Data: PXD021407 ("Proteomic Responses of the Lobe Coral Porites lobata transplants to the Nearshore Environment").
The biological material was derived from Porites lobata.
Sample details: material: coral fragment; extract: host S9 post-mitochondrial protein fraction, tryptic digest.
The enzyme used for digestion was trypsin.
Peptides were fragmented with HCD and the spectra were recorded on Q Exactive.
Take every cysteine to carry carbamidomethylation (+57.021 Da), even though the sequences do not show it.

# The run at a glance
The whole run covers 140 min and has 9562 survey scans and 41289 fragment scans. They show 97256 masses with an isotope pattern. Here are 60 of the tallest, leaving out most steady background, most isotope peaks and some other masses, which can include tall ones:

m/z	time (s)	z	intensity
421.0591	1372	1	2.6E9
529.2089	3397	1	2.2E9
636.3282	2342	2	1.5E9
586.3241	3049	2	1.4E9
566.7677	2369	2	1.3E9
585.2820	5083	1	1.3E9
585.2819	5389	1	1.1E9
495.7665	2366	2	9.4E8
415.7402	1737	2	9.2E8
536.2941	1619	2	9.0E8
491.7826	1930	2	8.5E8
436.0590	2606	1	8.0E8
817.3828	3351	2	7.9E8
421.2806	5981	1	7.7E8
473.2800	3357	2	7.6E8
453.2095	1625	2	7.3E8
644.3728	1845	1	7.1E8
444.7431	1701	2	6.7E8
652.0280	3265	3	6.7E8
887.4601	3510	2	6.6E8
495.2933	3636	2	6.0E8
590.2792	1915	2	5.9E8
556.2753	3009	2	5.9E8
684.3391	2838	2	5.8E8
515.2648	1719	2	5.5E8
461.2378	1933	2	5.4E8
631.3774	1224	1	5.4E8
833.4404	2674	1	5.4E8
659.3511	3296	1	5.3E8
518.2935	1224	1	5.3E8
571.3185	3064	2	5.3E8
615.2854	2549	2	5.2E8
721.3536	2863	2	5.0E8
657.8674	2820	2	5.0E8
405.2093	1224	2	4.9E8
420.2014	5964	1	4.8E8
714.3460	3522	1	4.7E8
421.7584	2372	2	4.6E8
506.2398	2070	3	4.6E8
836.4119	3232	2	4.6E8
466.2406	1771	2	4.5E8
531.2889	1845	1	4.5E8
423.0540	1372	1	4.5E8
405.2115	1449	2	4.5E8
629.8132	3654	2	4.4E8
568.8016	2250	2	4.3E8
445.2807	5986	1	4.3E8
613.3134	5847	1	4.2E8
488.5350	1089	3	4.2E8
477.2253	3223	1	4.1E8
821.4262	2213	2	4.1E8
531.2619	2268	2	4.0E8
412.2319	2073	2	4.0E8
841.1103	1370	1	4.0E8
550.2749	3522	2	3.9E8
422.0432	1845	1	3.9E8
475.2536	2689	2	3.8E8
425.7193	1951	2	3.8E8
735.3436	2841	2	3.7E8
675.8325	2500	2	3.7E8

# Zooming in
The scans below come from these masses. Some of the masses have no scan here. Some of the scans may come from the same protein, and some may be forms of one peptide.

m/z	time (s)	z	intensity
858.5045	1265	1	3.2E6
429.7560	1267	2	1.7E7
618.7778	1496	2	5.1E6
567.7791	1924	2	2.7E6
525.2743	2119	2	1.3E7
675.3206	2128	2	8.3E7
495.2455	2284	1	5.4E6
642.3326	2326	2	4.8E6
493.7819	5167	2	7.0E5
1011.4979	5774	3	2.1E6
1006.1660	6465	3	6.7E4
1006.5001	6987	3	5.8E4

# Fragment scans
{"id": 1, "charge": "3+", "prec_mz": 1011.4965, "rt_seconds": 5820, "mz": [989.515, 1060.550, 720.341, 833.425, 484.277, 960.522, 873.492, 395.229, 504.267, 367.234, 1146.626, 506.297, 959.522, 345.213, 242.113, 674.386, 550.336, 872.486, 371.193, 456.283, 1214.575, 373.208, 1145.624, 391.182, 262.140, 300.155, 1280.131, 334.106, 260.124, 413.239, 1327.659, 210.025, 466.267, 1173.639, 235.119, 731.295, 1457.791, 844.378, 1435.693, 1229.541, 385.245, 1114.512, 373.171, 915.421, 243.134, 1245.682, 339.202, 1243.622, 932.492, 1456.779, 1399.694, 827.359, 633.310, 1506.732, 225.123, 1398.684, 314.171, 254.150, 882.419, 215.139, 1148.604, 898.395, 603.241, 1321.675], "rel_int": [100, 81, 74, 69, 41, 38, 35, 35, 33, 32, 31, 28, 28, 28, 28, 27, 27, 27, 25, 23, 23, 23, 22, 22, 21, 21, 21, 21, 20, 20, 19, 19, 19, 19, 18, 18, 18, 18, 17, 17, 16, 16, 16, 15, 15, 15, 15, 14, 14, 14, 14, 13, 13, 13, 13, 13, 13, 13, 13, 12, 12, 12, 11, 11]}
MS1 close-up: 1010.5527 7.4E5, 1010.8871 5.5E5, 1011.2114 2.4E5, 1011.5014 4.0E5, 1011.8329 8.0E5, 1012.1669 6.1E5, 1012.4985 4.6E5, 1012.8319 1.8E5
First choice: ELGLAPEDNFQLAQADM(ox)LAGVISELEDK - high, 99%
Protein: glutathione transferase (PLOB_00030717, A0ABN8RZH2)
Fragment annotation: 215.139 = a2+; 225.123 = b2-H2O+; 243.134 = b2+; 262.140 = y2+; 300.155 = b3+; 334.106 = ADM(ox) internal; 339.202 = GLAP internal; 373.171 = y3-H2O+; 385.245 = a4+; 391.182 = y3+; 395.229 = b4-H2O+; 413.239 = b4+; 456.283 = a5+; 466.267 = b5-H2O+; 484.277 = b5+; 504.267 = y4+; 603.241 = PEDNF internal; 633.310 = y5+; 720.341 = y6+; 731.295 = PEDNFQ internal; 833.425 = y7+; 932.492 = y8+; 989.515 = y9+; 1060.550 = y10+; 1173.639 = y11+; 1214.575 = b11+; 1327.659 = b12+; 1398.684 = b13+; 1399.694 = b13+ iso1; 1435.693 = y13+; 1506.732 = y14+

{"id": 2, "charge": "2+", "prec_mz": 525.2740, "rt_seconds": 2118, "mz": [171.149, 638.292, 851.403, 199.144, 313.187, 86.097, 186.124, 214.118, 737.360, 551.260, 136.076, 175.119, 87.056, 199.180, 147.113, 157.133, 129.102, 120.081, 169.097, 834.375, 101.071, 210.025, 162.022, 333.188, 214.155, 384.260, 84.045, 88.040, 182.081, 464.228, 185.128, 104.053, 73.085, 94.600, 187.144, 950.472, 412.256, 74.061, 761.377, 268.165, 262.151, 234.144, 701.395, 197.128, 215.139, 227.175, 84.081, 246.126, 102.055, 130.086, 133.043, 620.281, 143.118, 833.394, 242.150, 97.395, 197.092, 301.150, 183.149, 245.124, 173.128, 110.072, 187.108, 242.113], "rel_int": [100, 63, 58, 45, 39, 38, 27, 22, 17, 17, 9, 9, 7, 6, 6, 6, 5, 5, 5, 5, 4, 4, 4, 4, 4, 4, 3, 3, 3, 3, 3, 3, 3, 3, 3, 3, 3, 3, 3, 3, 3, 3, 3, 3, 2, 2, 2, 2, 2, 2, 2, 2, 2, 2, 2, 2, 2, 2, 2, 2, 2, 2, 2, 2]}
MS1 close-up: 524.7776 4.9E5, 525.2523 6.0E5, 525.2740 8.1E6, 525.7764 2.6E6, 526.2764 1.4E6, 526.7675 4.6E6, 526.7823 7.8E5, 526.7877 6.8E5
First choice: VVNVSSMASR - high, 99%
Protein: carbonyl reductase (NADPH) (PLOB_00033934, A0ABN8P0C9)
Fragment annotation: 87.056 = imm N; 104.053 = imm M; 169.097 = VS-H2O internal; 171.149 = a2+; 175.119 = y1+; 186.124 = VN-CO internal; 187.108 = VS internal; 199.144 = b2+; 214.118 = VN internal; 245.124 = y2-NH3+; 262.151 = y2+; 301.150 = NVS internal; 313.187 = b3+; 333.188 = y3+; 384.260 = a4+; 412.256 = b4+; 464.228 = y4+; 551.260 = y5+; 620.281 = y6-H2O+; 638.292 = y6+; 737.360 = y7+; 833.394 = y8-H2O+; 834.375 = y8-NH3+; 851.403 = y8+; 950.472 = y9+

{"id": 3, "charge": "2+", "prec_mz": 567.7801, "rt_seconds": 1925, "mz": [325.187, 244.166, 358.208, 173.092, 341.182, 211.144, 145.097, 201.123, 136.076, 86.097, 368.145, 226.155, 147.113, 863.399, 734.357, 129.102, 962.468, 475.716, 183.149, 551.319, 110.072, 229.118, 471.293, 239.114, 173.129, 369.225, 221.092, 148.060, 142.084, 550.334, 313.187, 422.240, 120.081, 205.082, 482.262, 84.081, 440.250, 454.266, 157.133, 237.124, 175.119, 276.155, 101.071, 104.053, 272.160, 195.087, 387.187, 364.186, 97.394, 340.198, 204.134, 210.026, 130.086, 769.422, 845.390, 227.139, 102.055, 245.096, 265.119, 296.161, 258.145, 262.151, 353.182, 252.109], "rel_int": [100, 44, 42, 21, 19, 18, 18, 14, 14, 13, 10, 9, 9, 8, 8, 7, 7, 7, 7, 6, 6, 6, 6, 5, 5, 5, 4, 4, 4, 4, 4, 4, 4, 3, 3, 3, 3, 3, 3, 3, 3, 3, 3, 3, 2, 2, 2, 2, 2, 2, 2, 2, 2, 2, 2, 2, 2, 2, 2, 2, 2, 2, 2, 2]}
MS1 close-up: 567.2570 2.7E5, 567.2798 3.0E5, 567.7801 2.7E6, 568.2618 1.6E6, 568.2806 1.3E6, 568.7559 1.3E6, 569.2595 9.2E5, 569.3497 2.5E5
First choice: TAVESEIEEK - high, 99%
Protein: Proteophosphoglycan ppg4 (PLOB_00011169, A0ABN8NCM1)
Fragment annotation: 84.081 = imm K-NH3; 86.097 = imm L/I; 102.055 = imm E; 129.102 = y1-H2O+; 130.086 = y1-NH3+; 145.097 = a2+; 147.113 = y1+; 173.092 = b2+; 244.166 = a3+; 258.145 = y2-H2O+; 272.160 = b3+; 276.155 = y2+; 387.187 = y3-H2O+; 734.357 = y6+; 845.390 = y7-H2O+; 863.399 = y7+; 962.468 = y8+

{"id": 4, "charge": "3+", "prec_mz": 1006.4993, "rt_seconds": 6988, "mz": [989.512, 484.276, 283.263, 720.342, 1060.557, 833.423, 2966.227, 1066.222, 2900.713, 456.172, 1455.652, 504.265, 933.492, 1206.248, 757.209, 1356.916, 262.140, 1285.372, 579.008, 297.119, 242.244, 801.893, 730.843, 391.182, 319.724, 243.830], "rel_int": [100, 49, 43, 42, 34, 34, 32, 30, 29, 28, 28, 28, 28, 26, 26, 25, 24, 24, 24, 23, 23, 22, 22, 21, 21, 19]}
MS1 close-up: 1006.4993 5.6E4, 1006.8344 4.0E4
First choice: ELGLAPEDNFQLAQADMLAGVISELEDK via the M+1 peak - fairly high, 85%
Protein: glutathione transferase (PLOB_00030717, A0ABN8RZH2)
Fragment annotation: 262.140 = y2+; 391.182 = y3+; 456.172 = PEDN internal; 484.276 = b5+; 504.265 = y4+; 720.342 = y6+; 833.423 = y7+; 989.512 = y9+; 1060.557 = y10+

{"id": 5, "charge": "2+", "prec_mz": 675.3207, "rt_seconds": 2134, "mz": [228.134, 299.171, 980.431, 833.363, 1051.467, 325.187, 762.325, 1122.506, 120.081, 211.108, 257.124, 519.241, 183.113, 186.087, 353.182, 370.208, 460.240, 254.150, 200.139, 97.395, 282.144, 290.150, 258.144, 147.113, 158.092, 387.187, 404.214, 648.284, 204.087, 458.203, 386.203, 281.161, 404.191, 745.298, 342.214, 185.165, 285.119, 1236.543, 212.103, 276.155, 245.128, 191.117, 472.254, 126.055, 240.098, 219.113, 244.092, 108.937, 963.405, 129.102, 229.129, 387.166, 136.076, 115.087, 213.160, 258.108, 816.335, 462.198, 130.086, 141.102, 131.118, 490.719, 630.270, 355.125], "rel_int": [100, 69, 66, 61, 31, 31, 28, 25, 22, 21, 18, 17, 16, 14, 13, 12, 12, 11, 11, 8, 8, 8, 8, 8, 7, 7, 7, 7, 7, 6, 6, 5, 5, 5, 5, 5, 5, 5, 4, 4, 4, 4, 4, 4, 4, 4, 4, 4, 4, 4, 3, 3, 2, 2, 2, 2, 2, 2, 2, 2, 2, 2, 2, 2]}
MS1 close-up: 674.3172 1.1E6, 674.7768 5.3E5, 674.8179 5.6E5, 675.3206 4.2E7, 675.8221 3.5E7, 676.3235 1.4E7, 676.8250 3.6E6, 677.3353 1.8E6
First choice: LNAAFANEDQEK - high, 99%
Protein: glutathione transferase (PLOB_00030717, A0ABN8RZH2)
Fragment annotation: 120.081 = imm F; 129.102 = y1-H2O+; 130.086 = y1-NH3+; 147.113 = y1+; 158.092 = NA-CO internal; 186.087 = NA internal; 191.117 = AF-CO internal; 200.139 = a2+; 211.108 = b2-NH3+; 219.113 = AF internal; 228.134 = b2+; 240.098 = QE-H2O internal; 244.092 = NE internal; 257.124 = NAA internal; 258.108 = QE internal; 258.144 = y2-H2O+; 276.155 = y2+; 281.161 = b3-H2O+; 282.144 = b3-NH3+; 290.150 = AAF internal; 299.171 = b3+; 342.214 = a4+; 353.182 = b4-NH3+; 370.208 = b4+; 386.203 = y3-H2O+; 387.187 = y3-NH3+; 404.191 = NAAF internal; 404.214 = y3+; 462.198 = FANE internal; 490.719 = y8++; 519.241 = y4+; 630.270 = y5-H2O+; 648.284 = y5+; 745.298 = y6-NH3+; 762.325 = y6+; 816.335 = y7-NH3+; 833.363 = y7+; 963.405 = y8-NH3+; 980.431 = y8+; 1051.467 = y9+; 1122.506 = y10+; 1236.543 = y11+

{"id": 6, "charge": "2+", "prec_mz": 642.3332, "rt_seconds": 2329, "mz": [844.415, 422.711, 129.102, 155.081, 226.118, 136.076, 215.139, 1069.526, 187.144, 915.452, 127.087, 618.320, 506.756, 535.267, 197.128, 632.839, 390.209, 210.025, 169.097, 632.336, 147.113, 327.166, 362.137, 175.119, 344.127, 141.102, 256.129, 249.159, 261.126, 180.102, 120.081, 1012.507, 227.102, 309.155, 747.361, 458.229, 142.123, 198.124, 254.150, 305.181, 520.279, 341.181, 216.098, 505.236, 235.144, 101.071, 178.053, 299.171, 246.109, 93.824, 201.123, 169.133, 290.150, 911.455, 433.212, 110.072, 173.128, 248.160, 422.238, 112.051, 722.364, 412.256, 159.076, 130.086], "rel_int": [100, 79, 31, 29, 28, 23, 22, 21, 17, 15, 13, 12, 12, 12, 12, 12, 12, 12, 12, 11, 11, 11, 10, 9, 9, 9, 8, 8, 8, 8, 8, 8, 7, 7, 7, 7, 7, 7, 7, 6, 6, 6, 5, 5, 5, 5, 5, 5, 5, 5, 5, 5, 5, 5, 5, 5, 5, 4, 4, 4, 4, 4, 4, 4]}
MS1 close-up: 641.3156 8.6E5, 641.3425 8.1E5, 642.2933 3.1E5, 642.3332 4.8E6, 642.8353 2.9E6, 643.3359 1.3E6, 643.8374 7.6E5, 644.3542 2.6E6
First choice: LTGPAPELDSQR - high, 99%
Protein: Cytochrome P450 (PLOB_00029058, A0ABN8RWK6)
Fragment annotation: 101.071 = imm Q; 127.087 = GP-CO internal; 141.102 = PA-CO internal; 155.081 = GP internal; 159.076 = TG internal; 169.097 = PA internal; 175.119 = y1+; 187.144 = a2+; 197.128 = b2-H2O+; 215.139 = b2+; 216.098 = SQ internal; 226.118 = GPA internal; 227.102 = PE internal; 254.150 = b3-H2O+; 256.129 = TGP internal; 327.166 = TGPA internal; 390.209 = y3+; 422.238 = b5-H2O+; 422.711 = y7++; 458.229 = y8++; 505.236 = y4+; 506.756 = y9++; 535.267 = y10++; 618.320 = y5+; 747.361 = y6+; 844.415 = y7+; 915.452 = y8+; 1012.507 = y9+; 1069.526 = y10+

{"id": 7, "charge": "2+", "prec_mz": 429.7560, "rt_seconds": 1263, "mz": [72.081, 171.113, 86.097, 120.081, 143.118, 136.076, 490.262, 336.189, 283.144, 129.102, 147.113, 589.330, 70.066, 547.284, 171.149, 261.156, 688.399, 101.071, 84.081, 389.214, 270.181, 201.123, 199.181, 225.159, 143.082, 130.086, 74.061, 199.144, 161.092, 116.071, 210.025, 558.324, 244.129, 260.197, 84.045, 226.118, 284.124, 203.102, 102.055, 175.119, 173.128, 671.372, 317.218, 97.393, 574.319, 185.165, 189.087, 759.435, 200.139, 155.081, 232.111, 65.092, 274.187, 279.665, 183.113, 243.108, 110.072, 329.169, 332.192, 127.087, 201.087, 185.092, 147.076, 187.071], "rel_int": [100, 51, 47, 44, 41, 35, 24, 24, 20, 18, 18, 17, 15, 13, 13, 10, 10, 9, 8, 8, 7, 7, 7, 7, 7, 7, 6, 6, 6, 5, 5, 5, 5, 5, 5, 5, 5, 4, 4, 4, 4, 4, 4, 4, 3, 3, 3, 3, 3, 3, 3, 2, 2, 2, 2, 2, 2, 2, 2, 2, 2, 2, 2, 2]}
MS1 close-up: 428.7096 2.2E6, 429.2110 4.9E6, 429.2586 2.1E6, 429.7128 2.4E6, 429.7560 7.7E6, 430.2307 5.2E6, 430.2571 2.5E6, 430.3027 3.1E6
First choice: VAVVTGANK - high, 99%
Protein: carbonyl reductase (NADPH) (PLOB_00033934, A0ABN8P0C9)
Fragment annotation: 72.081 = imm V; 74.061 = imm T; 84.081 = imm K-NH3; 129.102 = y1-H2O+; 130.086 = y1-NH3+; 143.118 = a2+; 147.113 = y1+; 171.113 = b2+; 171.149 = VV-CO internal; 173.128 = VT-CO internal; 183.113 = VT-H2O internal; 199.144 = VV internal; 201.123 = VT internal; 243.108 = GAN internal; 244.129 = y2-NH3+; 261.156 = y2+; 270.181 = b3+; 332.192 = y3+; 336.189 = y7-NH3++; 389.214 = y4+; 490.262 = y5+; 589.330 = y6+; 671.372 = y7-NH3+; 688.399 = y7+; 759.435 = y8+

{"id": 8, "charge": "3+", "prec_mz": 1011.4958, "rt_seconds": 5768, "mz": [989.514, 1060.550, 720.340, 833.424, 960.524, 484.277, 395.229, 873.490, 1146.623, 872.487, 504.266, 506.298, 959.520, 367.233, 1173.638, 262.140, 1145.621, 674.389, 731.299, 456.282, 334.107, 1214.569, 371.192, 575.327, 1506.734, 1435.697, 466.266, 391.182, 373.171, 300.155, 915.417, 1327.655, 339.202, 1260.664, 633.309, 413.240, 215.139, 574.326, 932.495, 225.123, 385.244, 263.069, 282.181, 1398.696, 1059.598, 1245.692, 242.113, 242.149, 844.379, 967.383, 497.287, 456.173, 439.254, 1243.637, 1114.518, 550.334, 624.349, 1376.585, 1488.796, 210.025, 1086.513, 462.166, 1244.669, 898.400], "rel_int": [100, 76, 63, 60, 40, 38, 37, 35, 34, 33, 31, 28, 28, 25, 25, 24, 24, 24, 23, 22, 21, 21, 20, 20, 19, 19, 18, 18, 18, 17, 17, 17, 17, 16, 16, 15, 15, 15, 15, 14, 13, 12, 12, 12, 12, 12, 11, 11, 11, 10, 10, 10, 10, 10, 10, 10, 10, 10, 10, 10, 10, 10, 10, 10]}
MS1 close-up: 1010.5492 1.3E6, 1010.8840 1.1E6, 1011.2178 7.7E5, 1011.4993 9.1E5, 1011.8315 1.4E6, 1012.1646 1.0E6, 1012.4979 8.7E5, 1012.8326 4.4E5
The same precursor as scan 1. The peaks in common include scan 1's y6+, y7+, y8+, y9+, y10+, y11+, y13+ and y14+.
First choice: ELGLAPEDNFQLAQADM(ox)LAGVISELEDK - high, 99%
Protein: glutathione transferase (PLOB_00030717, A0ABN8RZH2)
Fragment annotation: 215.139 = a2+; 225.123 = b2-H2O+; 242.149 = QL internal; 262.140 = y2+; 263.069 = DM(ox) internal; 282.181 = LAP internal; 300.155 = b3+; 334.107 = ADM(ox) internal; 339.202 = GLAP internal; 373.171 = y3-H2O+; 385.244 = a4+; 391.182 = y3+; 395.229 = b4-H2O+; 413.240 = b4+; 456.173 = PEDN internal; 456.282 = a5+; 462.166 = QADM(ox) internal; 466.266 = b5-H2O+; 484.277 = b5+; 504.266 = y4+; 633.309 = y5+; 720.340 = y6+; 731.299 = PEDNFQ internal; 833.424 = y7+; 932.495 = y8+; 989.514 = y9+; 1060.550 = y10+; 1086.513 = b10+; 1173.638 = y11+; 1214.569 = b11+; 1327.655 = b12+; 1398.696 = b13+; 1435.697 = y13+; 1506.734 = y14+

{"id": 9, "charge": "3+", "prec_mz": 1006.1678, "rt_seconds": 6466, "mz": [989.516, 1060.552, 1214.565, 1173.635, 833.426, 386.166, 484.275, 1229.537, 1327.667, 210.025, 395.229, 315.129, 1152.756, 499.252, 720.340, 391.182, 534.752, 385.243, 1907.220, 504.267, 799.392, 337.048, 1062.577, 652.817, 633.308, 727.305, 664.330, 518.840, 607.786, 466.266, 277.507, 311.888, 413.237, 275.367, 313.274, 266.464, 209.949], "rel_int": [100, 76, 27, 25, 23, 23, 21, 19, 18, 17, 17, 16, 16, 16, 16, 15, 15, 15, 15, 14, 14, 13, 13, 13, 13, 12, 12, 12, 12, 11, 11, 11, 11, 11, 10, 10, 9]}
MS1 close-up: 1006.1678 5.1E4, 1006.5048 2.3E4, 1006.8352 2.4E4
Relative to scan 8, the neutral mass is about 15.98 Da lighter. The peaks in common include that scan's y3+, y4+, y5+, y6+, y7+, y9+, y10+ and y11+.
First choice: ELGLAPEDNFQLAQADMLAGVISELEDK - fairly high, 90%
Protein: glutathione transferase (PLOB_00030717, A0ABN8RZH2)
Fragment annotation: 315.129 = QAD internal; 385.243 = a4+; 386.166 = AQAD internal; 391.182 = y3+; 395.229 = b4-H2O+; 413.237 = b4+; 466.266 = b5-H2O+; 484.275 = b5+; 504.267 = y4+; 633.308 = y5+; 720.340 = y6+; 833.426 = y7+; 989.516 = y9+; 1060.552 = y10+; 1173.635 = y11+; 1214.565 = b11+

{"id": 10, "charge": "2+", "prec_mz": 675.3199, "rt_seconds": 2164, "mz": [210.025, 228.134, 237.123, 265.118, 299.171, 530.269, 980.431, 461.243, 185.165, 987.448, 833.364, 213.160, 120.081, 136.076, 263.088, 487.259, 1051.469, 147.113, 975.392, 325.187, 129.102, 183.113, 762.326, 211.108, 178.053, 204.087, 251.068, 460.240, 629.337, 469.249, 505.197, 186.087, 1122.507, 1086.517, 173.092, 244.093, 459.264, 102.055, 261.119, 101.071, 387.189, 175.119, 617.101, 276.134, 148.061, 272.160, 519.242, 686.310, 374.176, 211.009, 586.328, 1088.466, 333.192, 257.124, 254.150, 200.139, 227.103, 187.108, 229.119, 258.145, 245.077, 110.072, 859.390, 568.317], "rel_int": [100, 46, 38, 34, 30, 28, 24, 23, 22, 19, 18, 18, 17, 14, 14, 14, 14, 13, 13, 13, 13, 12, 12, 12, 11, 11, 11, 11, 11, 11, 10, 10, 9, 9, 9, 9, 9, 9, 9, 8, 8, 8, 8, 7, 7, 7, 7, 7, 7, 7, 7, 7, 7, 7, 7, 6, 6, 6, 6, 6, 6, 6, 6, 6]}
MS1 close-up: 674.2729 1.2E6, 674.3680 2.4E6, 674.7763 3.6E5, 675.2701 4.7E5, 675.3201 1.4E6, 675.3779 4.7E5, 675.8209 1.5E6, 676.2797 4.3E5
The same precursor as scan 5 and at about the same time. Shared peaks include that scan's b3+, y1+, y4+, y6+, y7+, y8+, y9+ and y10+.
First choice: LNAAFANEDQEK - high, 99%
Protein: glutathione transferase (PLOB_00030717, A0ABN8RZH2)
Fragment annotation: 101.071 = imm Q; 102.055 = imm E; 120.081 = imm F; 129.102 = y1-H2O+; 147.113 = y1+; 200.139 = a2+; 211.108 = b2-NH3+; 228.134 = b2+; 257.124 = NAA internal; 258.145 = y2-H2O+; 299.171 = b3+; 387.189 = y3-NH3+; 519.242 = y4+; 762.326 = y6+; 833.364 = y7+; 980.431 = y8+; 1051.469 = y9+; 1122.507 = y10+

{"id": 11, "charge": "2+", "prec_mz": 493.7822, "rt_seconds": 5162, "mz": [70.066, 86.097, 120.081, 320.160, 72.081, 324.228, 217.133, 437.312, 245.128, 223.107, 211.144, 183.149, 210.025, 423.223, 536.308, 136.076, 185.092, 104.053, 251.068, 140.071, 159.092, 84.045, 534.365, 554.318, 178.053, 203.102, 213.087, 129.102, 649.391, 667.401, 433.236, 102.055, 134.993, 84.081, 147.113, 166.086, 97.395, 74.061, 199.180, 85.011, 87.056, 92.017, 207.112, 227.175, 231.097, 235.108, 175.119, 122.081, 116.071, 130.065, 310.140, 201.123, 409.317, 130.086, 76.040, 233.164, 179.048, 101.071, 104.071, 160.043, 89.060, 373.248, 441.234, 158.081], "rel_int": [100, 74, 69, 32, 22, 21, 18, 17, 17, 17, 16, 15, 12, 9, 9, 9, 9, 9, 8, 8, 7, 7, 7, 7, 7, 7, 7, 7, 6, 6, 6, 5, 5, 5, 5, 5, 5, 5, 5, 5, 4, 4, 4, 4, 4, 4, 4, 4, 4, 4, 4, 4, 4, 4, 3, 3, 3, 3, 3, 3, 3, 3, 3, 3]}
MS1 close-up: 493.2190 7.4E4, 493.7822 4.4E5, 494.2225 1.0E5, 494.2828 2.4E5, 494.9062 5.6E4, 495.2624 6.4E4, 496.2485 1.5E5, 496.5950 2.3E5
First choice: ETPILLPFG - high, 99%
Protein: Cytochrome P450 (PLOB_00029058, A0ABN8RWK6)
Fragment annotation: 70.066 = imm P; 74.061 = imm T; 76.040 = y1+; 84.045 = imm E-H2O; 86.097 = imm L/I; 102.055 = a1+; 120.081 = imm F; 183.149 = PI-CO internal; 199.180 = IL-CO internal; 203.102 = a2+; 211.144 = PI internal; 213.087 = b2-H2O+; 217.133 = PF-CO internal; 223.107 = y2+; 227.175 = IL internal; 231.097 = b2+; 245.128 = PF internal; 310.140 = b3-H2O+; 320.160 = y3+; 324.228 = PIL internal; 423.223 = b4-H2O+; 437.312 = PILL internal; 441.234 = b4+; 534.365 = PILLP internal; 536.308 = b5-H2O+; 554.318 = b5+; 649.391 = b6-H2O+; 667.401 = b6+

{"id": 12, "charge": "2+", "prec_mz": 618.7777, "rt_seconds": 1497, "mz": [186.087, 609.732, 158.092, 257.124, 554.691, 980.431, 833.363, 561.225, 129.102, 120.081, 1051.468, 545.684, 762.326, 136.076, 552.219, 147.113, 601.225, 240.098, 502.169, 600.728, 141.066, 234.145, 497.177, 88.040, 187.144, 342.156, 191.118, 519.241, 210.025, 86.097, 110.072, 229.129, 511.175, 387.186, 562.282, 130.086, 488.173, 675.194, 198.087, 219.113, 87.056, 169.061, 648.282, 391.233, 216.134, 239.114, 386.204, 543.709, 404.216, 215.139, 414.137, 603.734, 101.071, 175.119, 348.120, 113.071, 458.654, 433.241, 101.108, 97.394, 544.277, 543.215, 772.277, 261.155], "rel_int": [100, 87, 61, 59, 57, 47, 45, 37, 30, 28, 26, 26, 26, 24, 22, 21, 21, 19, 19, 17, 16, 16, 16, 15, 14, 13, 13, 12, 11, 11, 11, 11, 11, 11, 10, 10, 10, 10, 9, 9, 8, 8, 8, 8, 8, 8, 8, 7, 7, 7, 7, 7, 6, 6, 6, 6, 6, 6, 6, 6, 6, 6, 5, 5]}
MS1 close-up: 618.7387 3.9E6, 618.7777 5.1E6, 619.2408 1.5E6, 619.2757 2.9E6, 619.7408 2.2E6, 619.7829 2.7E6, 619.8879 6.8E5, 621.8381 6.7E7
Relative to scan 10, this peptide measures about 113.08 Da lighter. Recurring here: scan 10's y1+, y4+, y6+, y7+, y8+ and y9+. Moved by the same mass: that scan's b3+ to 186.087 (b2+ here).
First choice: NAAFANEDQEK - high, 99%
Protein: glutathione transferase (PLOB_00030717, A0ABN8RZH2)
Fragment annotation: 87.056 = a1+; 88.040 = imm D; 101.071 = imm Q; 101.108 = imm K; 120.081 = imm F; 129.102 = y1-H2O+; 130.086 = y1-NH3+; 147.113 = y1+; 158.092 = a2+; 169.061 = b2-NH3+; 186.087 = b2+; 191.118 = AF-CO internal; 219.113 = AF internal; 229.129 = a3+; 239.114 = b3-H2O+; 240.098 = b3-NH3+; 257.124 = b3+; 386.204 = y3-H2O+; 387.186 = y3-NH3+; 404.216 = y3+; 519.241 = y4+; 648.282 = y5+; 762.326 = y6+; 833.363 = y7+; 980.431 = y8+; 1051.468 = y9+

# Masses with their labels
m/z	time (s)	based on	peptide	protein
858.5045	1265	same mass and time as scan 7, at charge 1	VAVVTGANK	carbonyl reductase (NADPH) (A0ABN8P0C9)
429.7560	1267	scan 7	VAVVTGANK	carbonyl reductase (NADPH) (A0ABN8P0C9)
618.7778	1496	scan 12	NAAFANEDQEK	glutathione transferase (A0ABN8RZH2)
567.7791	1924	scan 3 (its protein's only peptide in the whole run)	TAVESEIEEK	Proteophosphoglycan ppg4 (A0ABN8NCM1) (rests on one peptide)
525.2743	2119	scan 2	VVNVSSMASR	carbonyl reductase (NADPH) (A0ABN8P0C9)
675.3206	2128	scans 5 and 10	LNAAFANEDQEK	glutathione transferase (A0ABN8RZH2)
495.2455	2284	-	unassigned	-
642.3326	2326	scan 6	LTGPAPELDSQR	Cytochrome P450 (A0ABN8RWK6)
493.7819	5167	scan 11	ETPILLPFG	Cytochrome P450 (A0ABN8RWK6)
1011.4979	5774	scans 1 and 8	ELGLAPEDNFQLAQADM(ox)LAGVISELEDK	glutathione transferase (A0ABN8RZH2)
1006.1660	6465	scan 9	ELGLAPEDNFQLAQADMLAGVISELEDK	glutathione transferase (A0ABN8RZH2)
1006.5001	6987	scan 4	ELGLAPEDNFQLAQADMLAGVISELEDK via the M+1 peak	glutathione transferase (A0ABN8RZH2)

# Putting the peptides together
- Scans 1, 4, 5, 8, 9, 10 and 12: 3 peptides of glutathione transferase (PLOB_00030717, A0ABN8RZH2). These scans cover residues 229-268 of its 276 residues.
- Scans 2 and 7: 2 peptides of carbonyl reductase (NADPH) (PLOB_00033934, A0ABN8P0C9). These scans cover residues 6-14 and 134-143 of its 273 residues.
- Scans 6 and 11: 2 peptides of Cytochrome P450 (PLOB_00029058, A0ABN8RWK6). These scans cover residues 220-231 and 374-382 of its 478 residues.